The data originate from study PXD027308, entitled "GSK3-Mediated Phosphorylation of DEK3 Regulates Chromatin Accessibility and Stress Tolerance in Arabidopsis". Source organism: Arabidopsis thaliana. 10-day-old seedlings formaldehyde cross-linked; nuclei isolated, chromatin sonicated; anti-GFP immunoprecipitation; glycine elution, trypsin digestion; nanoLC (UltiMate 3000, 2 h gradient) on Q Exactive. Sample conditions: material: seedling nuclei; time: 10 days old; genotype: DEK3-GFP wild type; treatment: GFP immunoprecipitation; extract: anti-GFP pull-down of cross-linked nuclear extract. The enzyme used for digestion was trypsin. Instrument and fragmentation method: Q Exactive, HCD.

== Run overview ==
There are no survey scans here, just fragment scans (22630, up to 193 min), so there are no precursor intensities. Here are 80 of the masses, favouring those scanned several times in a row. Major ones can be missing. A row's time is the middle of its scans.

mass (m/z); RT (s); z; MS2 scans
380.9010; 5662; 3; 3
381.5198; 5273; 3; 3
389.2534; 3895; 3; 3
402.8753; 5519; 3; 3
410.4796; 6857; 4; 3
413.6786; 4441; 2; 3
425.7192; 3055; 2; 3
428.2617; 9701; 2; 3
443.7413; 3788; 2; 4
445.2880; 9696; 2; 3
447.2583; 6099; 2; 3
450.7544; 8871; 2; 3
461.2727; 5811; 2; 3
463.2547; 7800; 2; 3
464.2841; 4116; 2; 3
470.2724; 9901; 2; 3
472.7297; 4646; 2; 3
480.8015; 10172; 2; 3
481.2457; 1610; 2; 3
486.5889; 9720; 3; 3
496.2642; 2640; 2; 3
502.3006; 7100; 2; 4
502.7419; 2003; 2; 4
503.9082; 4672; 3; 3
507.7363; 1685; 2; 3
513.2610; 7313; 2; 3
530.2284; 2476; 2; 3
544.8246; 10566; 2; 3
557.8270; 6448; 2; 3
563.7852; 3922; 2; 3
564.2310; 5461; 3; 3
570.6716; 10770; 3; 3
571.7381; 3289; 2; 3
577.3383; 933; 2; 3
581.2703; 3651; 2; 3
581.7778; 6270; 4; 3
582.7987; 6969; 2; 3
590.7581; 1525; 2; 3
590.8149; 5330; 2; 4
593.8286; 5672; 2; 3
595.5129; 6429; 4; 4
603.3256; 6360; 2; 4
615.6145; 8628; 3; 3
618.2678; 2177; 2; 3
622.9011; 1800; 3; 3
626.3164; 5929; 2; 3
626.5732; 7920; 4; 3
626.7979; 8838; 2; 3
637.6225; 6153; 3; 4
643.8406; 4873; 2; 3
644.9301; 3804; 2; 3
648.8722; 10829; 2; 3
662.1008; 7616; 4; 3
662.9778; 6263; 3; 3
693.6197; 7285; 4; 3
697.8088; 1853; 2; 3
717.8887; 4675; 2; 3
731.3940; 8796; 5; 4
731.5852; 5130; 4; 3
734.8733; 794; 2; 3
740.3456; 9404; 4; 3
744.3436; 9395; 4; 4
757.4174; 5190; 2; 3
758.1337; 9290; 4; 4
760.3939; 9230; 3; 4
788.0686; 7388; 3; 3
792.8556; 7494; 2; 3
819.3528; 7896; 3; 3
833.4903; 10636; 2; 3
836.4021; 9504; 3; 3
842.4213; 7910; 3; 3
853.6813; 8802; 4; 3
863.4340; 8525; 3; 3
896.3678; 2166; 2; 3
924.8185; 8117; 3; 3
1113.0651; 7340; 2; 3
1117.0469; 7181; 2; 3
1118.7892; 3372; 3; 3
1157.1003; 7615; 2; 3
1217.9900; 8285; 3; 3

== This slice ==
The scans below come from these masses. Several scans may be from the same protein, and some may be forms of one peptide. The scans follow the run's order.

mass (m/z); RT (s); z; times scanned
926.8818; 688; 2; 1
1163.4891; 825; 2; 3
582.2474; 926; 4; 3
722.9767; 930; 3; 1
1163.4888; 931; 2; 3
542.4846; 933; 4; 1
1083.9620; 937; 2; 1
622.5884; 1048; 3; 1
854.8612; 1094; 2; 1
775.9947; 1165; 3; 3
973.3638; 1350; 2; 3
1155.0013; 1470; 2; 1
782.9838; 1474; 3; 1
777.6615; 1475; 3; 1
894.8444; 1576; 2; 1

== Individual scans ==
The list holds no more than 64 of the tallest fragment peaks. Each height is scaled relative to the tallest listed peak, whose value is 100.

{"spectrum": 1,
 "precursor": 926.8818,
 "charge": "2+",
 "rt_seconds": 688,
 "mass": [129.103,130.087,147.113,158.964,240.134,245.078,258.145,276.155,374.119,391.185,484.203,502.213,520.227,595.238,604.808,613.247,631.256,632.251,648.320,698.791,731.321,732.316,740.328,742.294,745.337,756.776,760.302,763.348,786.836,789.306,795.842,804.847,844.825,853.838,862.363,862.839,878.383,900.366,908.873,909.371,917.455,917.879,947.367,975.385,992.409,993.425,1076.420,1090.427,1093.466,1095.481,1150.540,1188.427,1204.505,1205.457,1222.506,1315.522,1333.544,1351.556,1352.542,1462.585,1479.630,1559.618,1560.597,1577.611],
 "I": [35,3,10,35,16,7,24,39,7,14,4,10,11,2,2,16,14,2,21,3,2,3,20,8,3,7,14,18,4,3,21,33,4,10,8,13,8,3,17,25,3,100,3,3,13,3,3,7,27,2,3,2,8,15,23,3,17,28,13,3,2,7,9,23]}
Ions assigned: 147.11 is y1 +K, 276.16 is y2 +E, 391.19 is y3 +D, 520.23 is y4 +E, 648.32 is y5 +K, 763.35 is y6 +D, 878.38 is y7 +D, 992.41 is y8 +N, 1093.47 is y9 +T, 1222.51 is y10 +E, 1351.56 is y11 +E, 1479.63 is y12 +K, 740.33 is y12^2, 804.85 is y13^2 +E, 862.36 is y14^2 +D, 245.08 is b2 +ED, 374.12 is b3 +E, 502.21 is b4 +K, 631.26 is b5 +E, 760.30 is b6 +E, 975.39 is b8 +TN, 1090.43 is b9 +D, 1205.46 is b10 +D, 1333.54 is b11 +K, 1462.59 is b12 +E, 1577.61 is b13 +D, 789.31 is b13^2, 853.84 is b14^2 +E, 129.10 is y1-18, 130.09 is y1-17, 258.15 is y2-18, 745.34 is y6-18, 1204.51 is y10-18, 731.32 is y12-18^2, 795.84 is y13-18^2, 484.20 is b4-18, 613.25 is b5-18, 742.29 is b6-18, 1188.43 is b10-17, 1315.52 is b11-18, 1559.62 is b13-18, 1560.60 is b13-17, 844.83 is b14-18^2, 917.88 is precursor-18^2
Possible peptides: {"EDEKEETNDDKEDEK": 0.99}
From: DEK domain-containing chromatin-associated protein 3 (DEK3, Q9SUA1)

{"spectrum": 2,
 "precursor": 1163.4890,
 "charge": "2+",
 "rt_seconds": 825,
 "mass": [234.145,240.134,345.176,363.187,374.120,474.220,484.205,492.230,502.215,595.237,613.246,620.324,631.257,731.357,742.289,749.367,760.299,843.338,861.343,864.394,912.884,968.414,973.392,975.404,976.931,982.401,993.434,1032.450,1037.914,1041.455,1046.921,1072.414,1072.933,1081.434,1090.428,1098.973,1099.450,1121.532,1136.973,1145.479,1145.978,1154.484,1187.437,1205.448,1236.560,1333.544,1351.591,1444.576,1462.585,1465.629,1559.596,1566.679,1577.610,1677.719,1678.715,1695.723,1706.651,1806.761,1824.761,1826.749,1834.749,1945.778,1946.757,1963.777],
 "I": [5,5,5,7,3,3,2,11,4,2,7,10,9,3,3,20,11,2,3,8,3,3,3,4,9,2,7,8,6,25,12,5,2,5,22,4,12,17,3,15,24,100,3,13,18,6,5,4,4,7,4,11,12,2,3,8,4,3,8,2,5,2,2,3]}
Against scan 1, this peptide measures about 473.21 Da heavier. The peaks in common include that scan's b4, b5, b6, b9, b10, b11, b12 and b13. Shifted by that mass: scan 1's y1 to 620.32 (y5 here), y2 to 749.37 (y6 here), y3 to 864.39 (y7 here), y4 to 993.43 (y8 here), y5 to 1121.53 (y9 here).
Ions assigned: 234.15 is y2 +SK, 363.19 is y3 +E, 492.23 is y4 +E, 620.32 is y5 +K, 749.37 is y6 +E, 864.39 is y7 +D, 993.43 is y8 +E, 1121.53 is y9 +K, 1236.56 is y10 +D, 1351.59 is y11 +D, 1465.63 is y12 +N, 1566.68 is y13 +T, 1695.72 is y14 +E, 1824.76 is y15 +E, 912.88 is y15^2, 976.93 is y16^2 +K, 1041.46 is y17^2 +E, 1098.97 is y18^2 +D, 374.12 is b3 +EDE, 502.22 is b4 +K, 631.26 is b5 +E, 760.30 is b6 +E, 861.34 is b7 +T, 1090.43 is b9 +ND, 1205.45 is b10 +D, 1333.54 is b11 +K, 1462.59 is b12 +E, 1577.61 is b13 +D, 1706.65 is b14 +E, 1834.75 is b15 +K, 1963.78 is b16 +E, 982.40 is b16^2, 1046.92 is b17^2 +E, 345.18 is y3-18, 474.22 is y4-18, 731.36 is y6-18, 1677.72 is y14-18, 1806.76 is y15-18, 968.41 is y16-17^2, 1032.45 is y17-18^2, 484.21 is b4-18, 613.25 is b5-18, 742.29 is b6-18, 843.34 is b7-18, 1072.41 is b9-18, 1187.44 is b10-18, 1444.58 is b12-18, 1559.60 is b13-18, 1945.78 is b16-18, 1946.76 is b16-17, 973.39 is b16-18^2, 1037.91 is b17-18^2, 1081.43 is b18-18^2, 1154.48 is precursor-18^2, 1678.72 is y14-18+i
Possible peptides: {"EDEKEETNDDKEDEKEESK": 0.99}
From: DEK domain-containing chromatin-associated protein 3 (DEK3, Q9SUA1)

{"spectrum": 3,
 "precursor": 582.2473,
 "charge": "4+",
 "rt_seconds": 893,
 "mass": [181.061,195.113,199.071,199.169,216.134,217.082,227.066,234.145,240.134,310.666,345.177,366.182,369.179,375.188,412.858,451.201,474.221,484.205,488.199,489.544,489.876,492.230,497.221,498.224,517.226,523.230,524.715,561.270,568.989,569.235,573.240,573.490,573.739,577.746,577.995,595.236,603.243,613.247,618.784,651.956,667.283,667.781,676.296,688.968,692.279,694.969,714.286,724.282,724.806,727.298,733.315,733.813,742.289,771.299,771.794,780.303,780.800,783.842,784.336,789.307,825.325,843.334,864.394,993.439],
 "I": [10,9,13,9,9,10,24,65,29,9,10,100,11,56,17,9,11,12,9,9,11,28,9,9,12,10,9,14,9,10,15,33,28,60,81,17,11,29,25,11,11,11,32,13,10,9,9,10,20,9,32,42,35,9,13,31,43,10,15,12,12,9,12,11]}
Same neutral mass as scan 2, in a different charge state. Recurring here: that scan's y2, y4, y7 and y8.
Ions assigned: 234.15 is y2 +SK, 492.23 is y4 +EE, 310.67 is y5^2 +K, 375.19 is y6^2 +E, 864.39 is y7 +D, 993.44 is y8 +E, 497.22 is y8^2, 561.27 is y9^2 +K, 618.78 is y10^2 +D, 412.86 is y10^3, 676.30 is y11^2 +D, 451.20 is y11^3, 733.32 is y12^2 +N, 783.84 is y13^2 +T, 488.20 is b8^2, 789.31 is b13^2, 727.30 is b18^3, 216.13 is y2-18, 345.18 is y3-18, 474.22 is y4-18, 366.18 is y6-18^2, 667.78 is y11-17^2, 724.81 is y12-17^2, 227.07 is b2-18, 484.21 is b4-18, 613.25 is b5-18, 742.29 is b6-18, 843.33 is b7-18, 780.30 is b13-18^2, 780.80 is b13-17^2, 217.08 is a2, 577.75 is precursor-18^4, 578.00 is precursor-17^4, 733.81 is y12^2+i
Possible peptides: {"EDEKEETNDDKEDEKEESK": 0.99}
From: DEK domain-containing chromatin-associated protein 3 (DEK3, Q9SUA1)

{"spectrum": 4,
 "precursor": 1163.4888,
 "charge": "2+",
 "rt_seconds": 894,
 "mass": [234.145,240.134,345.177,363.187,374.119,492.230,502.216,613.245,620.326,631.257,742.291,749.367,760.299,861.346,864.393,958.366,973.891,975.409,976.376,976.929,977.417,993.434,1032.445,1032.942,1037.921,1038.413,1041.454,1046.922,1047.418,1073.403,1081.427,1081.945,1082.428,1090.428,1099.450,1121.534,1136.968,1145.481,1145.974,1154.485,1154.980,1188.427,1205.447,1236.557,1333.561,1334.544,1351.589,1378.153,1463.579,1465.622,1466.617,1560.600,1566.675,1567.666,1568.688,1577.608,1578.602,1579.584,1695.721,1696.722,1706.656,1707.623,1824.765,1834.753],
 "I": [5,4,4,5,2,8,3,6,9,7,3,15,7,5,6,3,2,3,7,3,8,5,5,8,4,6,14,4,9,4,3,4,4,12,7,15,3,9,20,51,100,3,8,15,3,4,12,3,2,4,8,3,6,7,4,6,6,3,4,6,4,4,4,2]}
The same precursor as scan 2. Recurring here: that scan's y10, y11, y12, y13, y14, y15, y16^2 and y17^2.
Ions assigned: 234.15 is y2 +SK, 363.19 is y3 +E, 492.23 is y4 +E, 620.33 is y5 +K, 749.37 is y6 +E, 864.39 is y7 +D, 993.43 is y8 +E, 1121.53 is y9 +K, 1236.56 is y10 +D, 1351.59 is y11 +D, 1465.62 is y12 +N, 1566.68 is y13 +T, 1695.72 is y14 +E, 1824.77 is y15 +E, 976.93 is y16^2 +K, 1041.45 is y17^2 +E, 374.12 is b3 +EDE, 502.22 is b4 +K, 631.26 is b5 +E, 760.30 is b6 +E, 861.35 is b7 +T, 1090.43 is b9 +ND, 1205.45 is b10 +D, 1577.61 is b13 +KED, 1706.66 is b14 +E, 1834.75 is b15 +K, 1046.92 is b17^2 +EE, 345.18 is y3-18, 1334.54 is y11-17, 1032.45 is y17-18^2, 1032.94 is y17-17^2, 613.25 is b5-18, 742.29 is b6-18, 958.37 is b8-17, 1073.40 is b9-17, 1188.43 is b10-17, 1560.60 is b13-17, 973.89 is b16-17^2, 1037.92 is b17-18^2, 1038.41 is b17-17^2, 1081.43 is b18-18^2, 1154.49 is precursor-18^2, 1154.98 is precursor-17^2, 1047.42 is b17^2+i, 1567.67 is y13+i, 1578.60 is b13+i, 1696.72 is y14+i
Possible peptides: {"EDEKEETNDDKEDEKEESK": 0.99}
From: DEK domain-containing chromatin-associated protein 3 (DEK3, Q9SUA1)

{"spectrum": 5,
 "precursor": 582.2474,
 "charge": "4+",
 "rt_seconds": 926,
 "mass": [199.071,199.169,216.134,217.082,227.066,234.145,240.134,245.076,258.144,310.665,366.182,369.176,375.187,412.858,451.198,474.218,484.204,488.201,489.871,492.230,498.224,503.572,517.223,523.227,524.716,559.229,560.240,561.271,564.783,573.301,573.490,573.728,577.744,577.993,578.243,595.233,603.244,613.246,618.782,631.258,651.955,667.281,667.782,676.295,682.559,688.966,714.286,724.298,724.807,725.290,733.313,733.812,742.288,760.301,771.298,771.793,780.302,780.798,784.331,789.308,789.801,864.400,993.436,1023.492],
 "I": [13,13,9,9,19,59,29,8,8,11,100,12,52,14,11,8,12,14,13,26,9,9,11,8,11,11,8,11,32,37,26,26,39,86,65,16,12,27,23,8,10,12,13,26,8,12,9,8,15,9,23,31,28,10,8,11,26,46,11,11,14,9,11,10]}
The same precursor as scan 3. Shared peaks include scan 3's y7, y8, y9^2, y10^2, y10^3, y11^2, y11^3 and y12^2.
Ions assigned: 234.15 is y2 +SK, 492.23 is y4 +EE, 310.67 is y5^2 +K, 375.19 is y6^2 +E, 864.40 is y7 +D, 993.44 is y8 +E, 561.27 is y9^2 +K, 618.78 is y10^2 +D, 412.86 is y10^3, 676.30 is y11^2 +D, 451.20 is y11^3, 733.31 is y12^2 +N, 245.08 is b2 +ED, 631.26 is b5 +EKE, 760.30 is b6 +E, 488.20 is b8^2 +TN, 667.28 is b11^2 +DDK, 789.31 is b13^2 +ED, 216.13 is y2-18, 474.22 is y4-18, 366.18 is y6-18^2, 667.78 is y11-17^2, 724.81 is y12-17^2, 227.07 is b2-18, 484.20 is b4-18, 613.25 is b5-18, 742.29 is b6-18, 780.30 is b13-18^2, 780.80 is b13-17^2, 217.08 is a2, 577.74 is precursor-18^4, 577.99 is precursor-17^4, 240.13 is int EK-18, 258.14 is int EK, 578.24 is precursor-17^4+i, 733.81 is y12^2+i
Possible peptides: {"EDEKEETNDDKEDEKEESK": 0.99}
From: DEK domain-containing chromatin-associated protein 3 (DEK3, Q9SUA1)

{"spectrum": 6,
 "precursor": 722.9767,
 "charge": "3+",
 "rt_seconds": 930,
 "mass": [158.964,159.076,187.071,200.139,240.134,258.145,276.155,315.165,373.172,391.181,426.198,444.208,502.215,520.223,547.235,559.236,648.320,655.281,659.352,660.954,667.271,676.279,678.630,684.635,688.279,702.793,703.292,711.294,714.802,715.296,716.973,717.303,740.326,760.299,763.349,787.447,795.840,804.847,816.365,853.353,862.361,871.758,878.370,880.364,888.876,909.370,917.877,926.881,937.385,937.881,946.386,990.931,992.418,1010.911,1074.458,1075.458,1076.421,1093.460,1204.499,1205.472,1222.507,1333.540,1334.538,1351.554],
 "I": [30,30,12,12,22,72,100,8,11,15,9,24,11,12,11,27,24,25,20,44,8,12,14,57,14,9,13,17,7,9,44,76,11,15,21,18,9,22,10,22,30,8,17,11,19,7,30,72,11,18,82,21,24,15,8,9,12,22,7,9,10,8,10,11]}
Relative to scan 1, this peptide measures about 314.16 Da heavier. The peaks in common include that scan's y7, y8, y9, y10, y11, y12^2, y13^2 and y14^2. Moved by the same mass, divided by the ion's charge: that scan's b2 to 559.24 (b5 here), b3 to 688.28 (b6 here), b4 to 816.37 (b7 here), b6 to 1074.46 (b9 here), b13^2 to 946.39 (b16^2 here).
Ions assigned: 276.16 is y2 +EK, 391.18 is y3 +D, 520.22 is y4 +E, 648.32 is y5 +K, 763.35 is y6 +D, 878.37 is y7 +D, 992.42 is y8 +N, 1093.46 is y9 +T, 547.24 is y9^2, 1222.51 is y10 +E, 1351.55 is y11 +E, 676.28 is y11^2, 740.33 is y12^2 +K, 804.85 is y13^2 +E, 862.36 is y14^2 +D, 926.88 is y15^2 +E, 990.93 is y16^2 +K, 660.95 is y16^3, 684.64 is y17^3 +A, 187.07 is b2 +DA, 315.17 is b3 +K, 444.21 is b4 +E, 559.24 is b5 +D, 688.28 is b6 +E, 816.37 is b7 +K, 1074.46 is b9 +EE, 702.79 is b12^2 +TND, 760.30 is b13^2 +D, 888.88 is b15^2 +KE, 946.39 is b16^2 +D, 1010.91 is b17^2 +E, 258.15 is y2-18, 373.17 is y3-18, 502.22 is y4-18, 1075.46 is y9-18, 1204.50 is y10-18, 1205.47 is y10-17, 1333.54 is y11-18, 1334.54 is y11-17, 667.27 is y11-18^2, 795.84 is y13-18^2, 853.35 is y14-18^2, 917.88 is y15-18^2, 426.20 is b4-18, 880.36 is b15-17^2, 937.39 is b16-18^2, 937.88 is b16-17^2, 159.08 is a2, 716.97 is precursor-18^3, 717.30 is precursor-17^3, 200.14 is int AK, 703.29 is b12^2+i
Possible peptides: {"DAKEDEKEETNDDKEDEK": 0.99}
From: DEK domain-containing chromatin-associated protein 3 (DEK3, Q9SUA1)

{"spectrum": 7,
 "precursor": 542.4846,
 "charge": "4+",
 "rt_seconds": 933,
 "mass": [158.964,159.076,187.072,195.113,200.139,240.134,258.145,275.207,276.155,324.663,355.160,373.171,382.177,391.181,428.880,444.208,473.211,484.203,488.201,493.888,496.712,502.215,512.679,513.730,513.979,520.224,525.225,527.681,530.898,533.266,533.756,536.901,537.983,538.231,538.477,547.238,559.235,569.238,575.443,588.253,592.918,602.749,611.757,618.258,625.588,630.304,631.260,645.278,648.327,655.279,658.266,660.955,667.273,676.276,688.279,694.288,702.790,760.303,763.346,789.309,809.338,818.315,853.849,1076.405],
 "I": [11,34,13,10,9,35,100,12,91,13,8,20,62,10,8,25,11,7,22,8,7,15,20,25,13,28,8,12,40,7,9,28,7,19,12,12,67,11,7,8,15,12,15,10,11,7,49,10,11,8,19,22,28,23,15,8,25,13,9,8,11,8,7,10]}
Same neutral mass as scan 6, at another charge and at about the same time. The peaks in common include that scan's b13^2, y2, y3, y4, y6, y9^2, y11^2 and y16^3.
Ions assigned: 276.16 is y2 +EK, 391.18 is y3 +D, 520.22 is y4 +E, 324.66 is y5^2 +K, 763.35 is y6 +D, 382.18 is y6^2, 496.71 is y8^2 +ND, 547.24 is y9^2 +T, 611.76 is y10^2 +E, 676.28 is y11^2 +E, 493.89 is y12^3 +K, 536.90 is y13^3 +E, 618.26 is y15^3 +ED, 660.96 is y16^3 +K, 513.73 is y17^4 +A, 187.07 is b2 +DA, 444.21 is b4 +KE, 559.24 is b5 +D, 688.28 is b6 +E, 473.21 is b8^2 +KE, 588.25 is b10^2 +ET, 645.28 is b11^2 +N, 702.79 is b12^2 +D, 760.30 is b13^2 +D, 592.92 is b15^3 +KE, 631.26 is b16^3 +D, 258.15 is y2-18, 373.17 is y3-18, 502.22 is y4-18, 630.30 is y5-18, 488.20 is y8-17^2, 602.75 is y10-18^2, 667.27 is y11-18^2, 853.85 is y14-17^2, 159.08 is a2, 537.98 is precursor-18^4, 538.23 is precursor-17^4, 200.14 is int AK, 513.98 is y17^4+i, 538.48 is precursor-17^4+i
Possible peptides: {"DAKEDEKEETNDDKEDEK": 0.99}
From: DEK domain-containing chromatin-associated protein 3 (DEK3, Q9SUA1)

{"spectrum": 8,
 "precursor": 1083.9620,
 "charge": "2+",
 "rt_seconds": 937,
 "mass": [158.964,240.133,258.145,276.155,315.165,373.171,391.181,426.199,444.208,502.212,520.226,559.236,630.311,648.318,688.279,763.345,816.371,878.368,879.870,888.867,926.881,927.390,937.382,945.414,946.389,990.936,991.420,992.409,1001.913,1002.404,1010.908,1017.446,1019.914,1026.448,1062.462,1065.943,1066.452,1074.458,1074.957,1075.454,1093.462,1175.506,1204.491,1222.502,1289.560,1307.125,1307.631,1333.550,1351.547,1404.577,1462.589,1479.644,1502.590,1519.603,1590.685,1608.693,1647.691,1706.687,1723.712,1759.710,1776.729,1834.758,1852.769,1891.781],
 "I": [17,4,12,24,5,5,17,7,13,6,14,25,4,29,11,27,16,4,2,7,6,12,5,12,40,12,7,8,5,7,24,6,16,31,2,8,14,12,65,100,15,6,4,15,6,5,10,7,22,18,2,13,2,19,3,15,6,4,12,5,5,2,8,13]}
The same neutral mass as scan 7, in a different charge state and at about the same time. Recurring here: that scan's b4, b5, b6, y2, y3, y4 and y6.
Ions assigned: 276.16 is y2 +EK, 391.18 is y3 +D, 520.23 is y4 +E, 648.32 is y5 +K, 763.35 is y6 +D, 878.37 is y7 +D, 992.41 is y8 +N, 1093.46 is y9 +T, 1222.50 is y10 +E, 1351.55 is y11 +E, 1479.64 is y12 +K, 1608.69 is y13 +E, 1723.71 is y14 +D, 1852.77 is y15 +E, 926.88 is y15^2, 990.94 is y16^2 +K, 1026.45 is y17^2 +A, 315.17 is b3 +DAK, 444.21 is b4 +E, 559.24 is b5 +D, 688.28 is b6 +E, 816.37 is b7 +K, 945.41 is b8 +E, 1074.46 is b9 +E, 1175.51 is b10 +T, 1289.56 is b11 +N, 1404.58 is b12 +D, 1519.60 is b13 +D, 1647.69 is b14 +K, 1776.73 is b15 +E, 888.87 is b15^2, 1891.78 is b16 +D, 946.39 is b16^2, 1010.91 is b17^2 +E, 258.15 is y2-18, 373.17 is y3-18, 502.21 is y4-18, 630.31 is y5-18, 1204.49 is y10-18, 1333.55 is y11-18, 1590.69 is y13-18, 1706.69 is y14-17, 1834.76 is y15-18, 1017.45 is y17-18^2, 426.20 is b4-18, 1502.59 is b13-17, 1759.71 is b15-17, 879.87 is b15-18^2, 937.38 is b16-18^2, 1001.91 is b17-18^2, 1002.40 is b17-17^2, 1074.96 is precursor-18^2, 1075.45 is precursor-17^2, 927.39 is y15^2+i
Possible peptides: {"DAKEDEKEETNDDKEDEK": 0.99}
From: DEK domain-containing chromatin-associated protein 3 (DEK3, Q9SUA1)

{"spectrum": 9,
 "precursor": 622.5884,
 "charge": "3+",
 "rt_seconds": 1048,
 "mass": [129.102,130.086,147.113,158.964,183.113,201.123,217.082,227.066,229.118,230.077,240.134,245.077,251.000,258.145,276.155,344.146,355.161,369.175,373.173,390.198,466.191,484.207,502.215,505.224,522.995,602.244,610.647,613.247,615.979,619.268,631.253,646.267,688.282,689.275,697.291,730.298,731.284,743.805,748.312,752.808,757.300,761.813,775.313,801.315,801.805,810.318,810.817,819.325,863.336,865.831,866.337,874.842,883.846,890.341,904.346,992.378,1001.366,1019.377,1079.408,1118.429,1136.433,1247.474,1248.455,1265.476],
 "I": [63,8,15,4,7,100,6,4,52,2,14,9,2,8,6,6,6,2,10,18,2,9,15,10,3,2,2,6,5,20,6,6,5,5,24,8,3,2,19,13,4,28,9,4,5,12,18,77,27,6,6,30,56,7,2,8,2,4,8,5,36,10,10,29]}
Ions assigned: 147.11 is y1 +K, 276.16 is y2 +E, 390.20 is y3 +N, 505.22 is y4 +D, 619.27 is y5 +N, 748.31 is y6 +E, 863.34 is y7 +D, 992.38 is y8 +E, 1079.41 is y9 +S, 1136.43 is y10 +G, 1265.48 is y11 +E, 697.29 is y12^2 +K, 761.81 is y13^2 +E, 819.33 is y14^2 +D, 883.85 is y15^2 +E, 229.12 is b2 +VE, 344.15 is b3 +D, 502.22 is b9^2, 129.10 is y1-18, 130.09 is y1-17, 258.15 is y2-18, 373.17 is y3-17, 602.24 is y5-17, 730.30 is y6-18, 731.28 is y6-17, 1248.46 is y11-17, 688.28 is y12-18^2, 752.81 is y13-18^2, 810.32 is y14-18^2, 810.82 is y14-17^2, 874.84 is y15-18^2, 201.12 is a2, 217.08 is int SE, 227.07 is int ED-18, 230.08 is int ND, 245.08 is int ED
Possible peptides: {"VEDEKEGSEDENDNEK": 0.99}
From: DEK domain-containing chromatin-associated protein 3 (DEK3, Q9SUA1)

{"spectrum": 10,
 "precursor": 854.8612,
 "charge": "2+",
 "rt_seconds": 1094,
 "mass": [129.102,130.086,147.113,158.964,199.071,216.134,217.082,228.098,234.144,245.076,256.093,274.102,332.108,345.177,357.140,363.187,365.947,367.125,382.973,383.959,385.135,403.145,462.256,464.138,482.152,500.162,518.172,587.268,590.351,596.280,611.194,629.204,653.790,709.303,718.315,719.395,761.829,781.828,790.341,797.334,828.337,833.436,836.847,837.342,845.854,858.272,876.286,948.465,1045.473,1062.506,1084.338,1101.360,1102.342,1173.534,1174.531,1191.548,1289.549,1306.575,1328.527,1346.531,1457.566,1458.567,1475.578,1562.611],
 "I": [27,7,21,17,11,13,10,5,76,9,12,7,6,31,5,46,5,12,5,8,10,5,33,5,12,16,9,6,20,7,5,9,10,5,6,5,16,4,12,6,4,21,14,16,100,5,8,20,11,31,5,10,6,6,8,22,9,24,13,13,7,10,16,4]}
Ions assigned: 147.11 is y1 +K, 234.14 is y2 +S, 363.19 is y3 +E, 462.26 is y4 +V, 590.35 is y5 +K, 719.40 is y6 +E, 833.44 is y7 +N, 948.47 is y8 +D, 1062.51 is y9 +N, 1191.55 is y10 +E, 596.28 is y10^2, 1306.58 is y11 +D, 653.79 is y11^2, 718.32 is y12^2 +E, 761.83 is y13^2 +S, 790.34 is y14^2 +G, 274.10 is b3 +EGS, 403.15 is b4 +E, 518.17 is b5 +D, 876.29 is b8 +END, 1346.53 is b12, 1475.58 is b13 +E, 1562.61 is b14 +S, 129.10 is y1-18, 130.09 is y1-17, 216.13 is y2-18, 345.18 is y3-18, 1045.47 is y9-17, 1173.53 is y10-18, 1174.53 is y10-17, 587.27 is y10-18^2, 1289.55 is y11-17, 709.30 is y12-18^2, 781.83 is y14-17^2, 256.09 is b3-18, 385.14 is b4-18, 500.16 is b5-18, 629.20 is b6-18, 858.27 is b8-18, 1101.36 is b10-18, 1102.34 is b10-17, 1328.53 is b12-18, 1457.57 is b13-18, 845.85 is precursor-18^2, 199.07 is int SE-18, 217.08 is int SE, 245.08 is int ED, 332.11 is int SED, 1458.57 is b13-18+i
Possible peptides: {"EGSEDENDNEKVESK": 0.99}
From: DEK domain-containing chromatin-associated protein 3 (DEK3, Q9SUA1)

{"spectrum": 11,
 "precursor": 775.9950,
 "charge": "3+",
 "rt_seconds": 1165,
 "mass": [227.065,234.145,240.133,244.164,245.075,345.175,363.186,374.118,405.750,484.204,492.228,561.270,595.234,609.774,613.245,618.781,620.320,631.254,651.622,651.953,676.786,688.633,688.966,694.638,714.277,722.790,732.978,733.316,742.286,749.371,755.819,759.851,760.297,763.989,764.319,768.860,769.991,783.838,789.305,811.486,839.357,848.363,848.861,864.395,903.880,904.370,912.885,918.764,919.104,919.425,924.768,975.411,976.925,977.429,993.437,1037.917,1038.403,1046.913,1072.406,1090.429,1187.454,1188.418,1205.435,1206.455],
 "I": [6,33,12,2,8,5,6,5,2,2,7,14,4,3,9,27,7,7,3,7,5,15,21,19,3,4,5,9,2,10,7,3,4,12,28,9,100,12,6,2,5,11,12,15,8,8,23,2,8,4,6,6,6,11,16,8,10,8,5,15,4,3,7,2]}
Same neutral mass as scan 4, at another charge, but 5 min later. The peaks in common include that scan's y2, y3, y4, y5, y6, y7, y8 and y16^2.
Ions assigned: 234.15 is y2 +SK, 363.19 is y3 +E, 492.23 is y4 +E, 620.32 is y5 +K, 749.37 is y6 +E, 864.40 is y7 +D, 993.44 is y8 +E, 561.27 is y9^2 +K, 618.78 is y10^2 +D, 733.32 is y12^2 +ND, 783.84 is y13^2 +T, 848.36 is y14^2 +E, 912.89 is y15^2 +E, 976.93 is y16^2 +K, 651.62 is y16^3, 694.64 is y17^3 +E, 732.98 is y18^3 +D, 245.08 is b2 +ED, 374.12 is b3 +E, 631.25 is b5 +KE, 760.30 is b6 +E, 1090.43 is b9 +TND, 1205.44 is b10 +D, 789.31 is b13^2 +KED, 1046.91 is b17^2, 345.18 is y3-18, 975.41 is y8-18, 609.77 is y10-18^2, 839.36 is y14-18^2, 903.88 is y15-18^2, 904.37 is y15-17^2, 227.07 is b2-18, 484.20 is b4-18, 613.25 is b5-18, 742.29 is b6-18, 1072.41 is b9-18, 1188.42 is b10-17, 722.79 is b12-18^2, 1037.92 is b17-18^2, 1038.40 is b17-17^2, 769.99 is precursor-18^3, 848.86 is y14^2+i, 977.43 is y16^2+i
Possible peptides: {"EDEKEETNDDKEDEKEESK": 0.99}
From: DEK domain-containing chromatin-associated protein 3 (DEK3, Q9SUA1)

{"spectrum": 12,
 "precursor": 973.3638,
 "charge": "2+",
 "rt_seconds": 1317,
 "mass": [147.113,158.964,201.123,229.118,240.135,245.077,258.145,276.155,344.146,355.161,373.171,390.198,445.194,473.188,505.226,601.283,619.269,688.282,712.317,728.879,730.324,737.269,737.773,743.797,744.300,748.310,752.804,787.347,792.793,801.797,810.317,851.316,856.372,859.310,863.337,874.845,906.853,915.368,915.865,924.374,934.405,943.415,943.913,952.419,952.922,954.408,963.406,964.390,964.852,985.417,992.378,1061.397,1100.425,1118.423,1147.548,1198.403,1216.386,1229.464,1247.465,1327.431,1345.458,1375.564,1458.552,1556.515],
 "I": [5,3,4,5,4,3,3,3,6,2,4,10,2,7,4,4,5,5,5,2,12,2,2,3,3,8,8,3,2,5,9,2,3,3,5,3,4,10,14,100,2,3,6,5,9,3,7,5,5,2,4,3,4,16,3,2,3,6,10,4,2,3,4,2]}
Relative to scan 9, the neutral mass is about 79.97 Da heavier. Recurring here: that scan's y1, y2, y3, y4, y5, y6, y7 and y8. Moved by the same mass, divided by the ion's charge: scan 9's y10 to 1216.39, y12^2 to 737.27, y13^2 to 801.80, y14^2 to 859.31.
Ions assigned: 147.11 is y1 +K, 276.16 is y2 +E, 390.20 is y3 +N, 505.23 is y4 +D, 619.27 is y5 +N, 748.31 is y6 +E, 863.34 is y7 +D, 992.38 is y8 +E, 1216.39 is y10 +GS[+79.9663], 737.27 is y12^2 +KE, 801.80 is y13^2 +E, 859.31 is y14^2 +D, 229.12 is b2 +VE, 344.15 is b3 +D, 473.19 is b4 +E, 601.28 is b5 +K, 730.32 is b6 +E, 787.35 is b7 +G, 1198.40 is b10 +S[+79.9663]ED, 1556.52 is b13 +END, 258.15 is y2-18, 373.17 is y3-17, 1061.40 is y9-98, 1118.42 is y10-98, 1247.47 is y11-98, 1327.43 is y11-18, 1375.56 is y12-98, 688.28 is y12-98^2, 752.80 is y13-98^2, 792.79 is y13-18^2, 810.32 is y14-98^2, 874.85 is y15-98^2, 712.32 is b6-18, 856.37 is b8-98, 985.42 is b9-98, 1100.43 is b10-98, 1458.55 is b13-98, 851.32 is b15-98^2, 201.12 is a2, 445.19 is a4, 924.37 is precursor-98^2, 964.85 is precursor-17^2, 245.08 is int ED, 737.77 is y12^2+i
Possible peptides: {"VEDEKEGS[+79.9663]EDENDNEK": 0.99}
From: DEK domain-containing chromatin-associated protein 3 (DEK3, Q9SUA1)

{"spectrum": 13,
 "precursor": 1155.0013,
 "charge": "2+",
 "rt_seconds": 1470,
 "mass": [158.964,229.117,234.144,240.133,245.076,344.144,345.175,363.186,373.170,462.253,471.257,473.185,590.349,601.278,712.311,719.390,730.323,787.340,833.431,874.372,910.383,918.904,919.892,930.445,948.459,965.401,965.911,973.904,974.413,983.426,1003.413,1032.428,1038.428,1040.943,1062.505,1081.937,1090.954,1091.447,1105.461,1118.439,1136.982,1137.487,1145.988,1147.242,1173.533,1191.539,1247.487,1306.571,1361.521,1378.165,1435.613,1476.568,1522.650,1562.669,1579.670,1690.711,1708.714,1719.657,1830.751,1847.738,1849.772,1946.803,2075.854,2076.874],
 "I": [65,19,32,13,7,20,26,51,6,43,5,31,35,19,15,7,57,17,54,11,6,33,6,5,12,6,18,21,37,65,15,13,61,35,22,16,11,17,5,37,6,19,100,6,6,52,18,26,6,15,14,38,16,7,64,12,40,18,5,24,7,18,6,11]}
Compared with scan 9, the neutral mass is about 443.24 Da heavier. The peaks in common include scan 9's b2 and b3. Moved by the same mass: that scan's y1 to 590.35 (y5 here), y2 to 719.39 (y6 here), y3 to 833.43 (y7 here), y4 to 948.46 (y8 here), y5 to 1062.51 (y9 here).
Ions assigned: 234.14 is y2 +SK, 363.19 is y3 +E, 462.25 is y4 +V, 590.35 is y5 +K, 719.39 is y6 +E, 833.43 is y7 +N, 948.46 is y8 +D, 1062.51 is y9 +N, 1191.54 is y10 +E, 1306.57 is y11 +D, 1435.61 is y12 +E, 1522.65 is y13 +S, 1579.67 is y14 +G, 1708.71 is y15 +E, 918.90 is y16^2 +K, 983.43 is y17^2 +E, 1040.94 is y18^2 +D, 1105.46 is y19^2 +E, 229.12 is b2 +VE, 344.14 is b3 +D, 473.19 is b4 +E, 601.28 is b5 +K, 730.32 is b6 +E, 787.34 is b7 +G, 874.37 is b8 +S, 1003.41 is b9 +E, 1118.44 is b10 +D, 1247.49 is b11 +E, 1361.52 is b12 +N, 1476.57 is b13 +D, 1719.66 is b15 +NE, 1847.74 is b16 +K, 1946.80 is b17 +V, 973.90 is b17^2, 2075.85 is b18 +E, 1038.43 is b18^2, 1081.94 is b19^2 +S, 345.18 is y3-18, 930.45 is y8-18, 1173.53 is y10-18, 1690.71 is y15-18, 910.38 is y16-17^2, 974.41 is y17-18^2, 1032.43 is y18-17^2, 712.31 is b6-18, 965.40 is b17-17^2, 1145.99 is precursor-18^2, 245.08 is int ED, 373.17 is int DEK, 471.26 is int NEKV, 2076.87 is b18+i
Possible peptides: {"VEDEKEGSEDENDNEKVESK": 0.99}
From: DEK domain-containing chromatin-associated protein 3 (DEK3, Q9SUA1)

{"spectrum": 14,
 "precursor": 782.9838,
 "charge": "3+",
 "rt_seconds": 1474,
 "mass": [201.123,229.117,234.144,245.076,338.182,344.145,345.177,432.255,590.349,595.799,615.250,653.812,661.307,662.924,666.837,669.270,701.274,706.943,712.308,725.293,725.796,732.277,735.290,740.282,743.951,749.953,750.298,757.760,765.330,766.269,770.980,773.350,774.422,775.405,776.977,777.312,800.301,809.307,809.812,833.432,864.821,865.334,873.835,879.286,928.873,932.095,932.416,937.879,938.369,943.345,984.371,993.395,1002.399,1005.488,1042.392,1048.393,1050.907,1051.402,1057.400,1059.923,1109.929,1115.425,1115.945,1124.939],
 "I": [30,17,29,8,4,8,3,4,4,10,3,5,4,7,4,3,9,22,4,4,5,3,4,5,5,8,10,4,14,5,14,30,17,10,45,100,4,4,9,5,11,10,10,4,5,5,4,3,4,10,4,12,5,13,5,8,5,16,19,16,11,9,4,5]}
Against scan 13, the neutral mass is about 37.94 Da heavier. The peaks in common include scan 13's b2, b3, y2, y5 and y7. Moved by the same mass, divided by the ion's charge: that scan's b18^2 to 1057.40, y16^2 to 937.88, y17^2 to 1002.40.
Ions assigned: 234.14 is y2 +SK, 590.35 is y5 +KVE, 833.43 is y7 +NE, 615.25 is y10^2 +E[+37.9469]ND, 809.31 is y14^2, 873.84 is y15^2 +E, 937.88 is y16^2 +K, 1002.40 is y17^2 +E, 706.94 is y18^3 +D, 749.95 is y19^3 +E, 229.12 is b2 +VE, 344.15 is b3 +D, 757.76 is b13^2, 943.35 is b16^2 +NEK, 1057.40 is b18^2 +VE, 345.18 is y3-18, 800.30 is y14-18^2, 864.82 is y15-18^2, 928.87 is y16-18^2, 993.40 is y17-18^2, 1050.91 is y18-18^2, 1051.40 is y18-17^2, 1115.43 is y19-18^2, 712.31 is b6-18, 984.37 is b17-17^2, 1048.39 is b18-18^2, 201.12 is a2, 776.98 is precursor-18^3, 777.31 is precursor-17^3, 245.08 is int ED
Possible peptides: {"VEDEKEGSEDENDNEKVESK plus a calcium ion in place of two protons (+37.947 Da), site not determined": 0.90}
From: DEK domain-containing chromatin-associated protein 3 (DEK3, Q9SUA1)

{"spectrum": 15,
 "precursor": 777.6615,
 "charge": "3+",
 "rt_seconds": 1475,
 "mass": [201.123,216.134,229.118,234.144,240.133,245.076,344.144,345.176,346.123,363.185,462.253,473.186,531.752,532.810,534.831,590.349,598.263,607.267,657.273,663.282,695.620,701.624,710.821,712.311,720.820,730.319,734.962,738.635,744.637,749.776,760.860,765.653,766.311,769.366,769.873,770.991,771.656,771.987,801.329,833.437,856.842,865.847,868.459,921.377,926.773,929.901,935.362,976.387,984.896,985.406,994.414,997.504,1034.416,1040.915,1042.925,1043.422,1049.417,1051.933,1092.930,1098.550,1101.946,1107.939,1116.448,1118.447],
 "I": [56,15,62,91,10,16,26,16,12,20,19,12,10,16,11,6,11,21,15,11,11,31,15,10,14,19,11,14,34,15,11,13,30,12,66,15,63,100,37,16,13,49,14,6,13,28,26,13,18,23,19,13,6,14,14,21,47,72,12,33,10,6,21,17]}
Ions assigned: no assignments
Possible peptides: unknown

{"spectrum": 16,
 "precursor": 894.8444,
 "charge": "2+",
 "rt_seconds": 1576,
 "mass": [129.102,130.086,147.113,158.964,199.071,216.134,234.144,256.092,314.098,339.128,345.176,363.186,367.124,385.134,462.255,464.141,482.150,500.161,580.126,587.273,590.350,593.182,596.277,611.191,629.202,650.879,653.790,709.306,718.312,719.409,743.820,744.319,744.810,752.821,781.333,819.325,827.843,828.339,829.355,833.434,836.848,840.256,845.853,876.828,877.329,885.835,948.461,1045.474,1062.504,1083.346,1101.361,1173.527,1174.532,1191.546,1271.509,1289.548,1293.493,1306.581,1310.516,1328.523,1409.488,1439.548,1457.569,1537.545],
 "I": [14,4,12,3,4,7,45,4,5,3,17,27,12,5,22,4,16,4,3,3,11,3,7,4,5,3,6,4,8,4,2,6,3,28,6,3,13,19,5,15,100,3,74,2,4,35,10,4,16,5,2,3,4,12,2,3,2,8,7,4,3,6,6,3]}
Relative to scan 10, this peptide measures about 79.97 Da heavier. The peaks in common include scan 10's y7, y8, y9, y10, y10^2, y11, y11^2 and y12^2.
Ions assigned: 147.11 is y1 +K, 234.14 is y2 +S, 363.19 is y3 +E, 462.26 is y4 +V, 590.35 is y5 +K, 833.43 is y7 +NE, 948.46 is y8 +D, 1062.50 is y9 +N, 1191.55 is y10 +E, 596.28 is y10^2, 1306.58 is y11 +D, 653.79 is y11^2, 718.31 is y12^2 +E, 129.10 is y1-18, 130.09 is y1-17, 216.13 is y2-18, 345.18 is y3-18, 1045.47 is y9-17, 1173.53 is y10-18, 587.27 is y10-18^2, 1289.55 is y11-17, 709.31 is y12-18^2, 752.82 is y13-98^2, 781.33 is y14-98^2, 256.09 is b3-98, 385.13 is b4-98, 500.16 is b5-98, 580.13 is b5-18, 629.20 is b6-98, 1101.36 is b10-98, 1328.52 is b12-98, 1457.57 is b13-98, 845.85 is precursor-98^2, 885.84 is precursor-18^2, 1174.53 is y10-18+i
Possible peptides: {"EGS[+79.9663]EDENDNEKVESK": 0.98}
From: DEK domain-containing chromatin-associated protein 3 (DEK3, Q9SUA1)

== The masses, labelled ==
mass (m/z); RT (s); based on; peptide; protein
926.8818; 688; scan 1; EDEKEETNDDKEDEK; DEK3
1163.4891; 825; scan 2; EDEKEETNDDKEDEKEESK; DEK3
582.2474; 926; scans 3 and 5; EDEKEETNDDKEDEKEESK; DEK3
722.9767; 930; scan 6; DAKEDEKEETNDDKEDEK; DEK3
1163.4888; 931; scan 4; EDEKEETNDDKEDEKEESK; DEK3
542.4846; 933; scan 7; DAKEDEKEETNDDKEDEK; DEK3
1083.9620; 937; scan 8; DAKEDEKEETNDDKEDEK; DEK3
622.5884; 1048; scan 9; VEDEKEGSEDENDNEK; DEK3
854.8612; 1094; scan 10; EGSEDENDNEKVESK; DEK3
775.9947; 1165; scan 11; EDEKEETNDDKEDEKEESK; DEK3
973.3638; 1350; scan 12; VEDEKEGS[+79.9663]EDENDNEK; DEK3
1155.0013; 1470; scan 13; VEDEKEGSEDENDNEKVESK; DEK3
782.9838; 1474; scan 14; VEDEKEGSEDENDNEKVESK + a calcium ion in place of two protons (+37.947 Da) (site open); DEK3
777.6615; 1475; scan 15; unassigned; -
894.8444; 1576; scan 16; EGS[+79.9663]EDENDNEKVESK; DEK3

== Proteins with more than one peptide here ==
- Scans 1, 2, 3, 4, 5, 6, 7, 8, 9, 10, 11, 12, 13, 14 and 16: 6 peptides of DEK domain-containing chromatin-associated protein 3 (DEK3, Q9SUA1). These scans cover residues 240-281 of its 763 residues.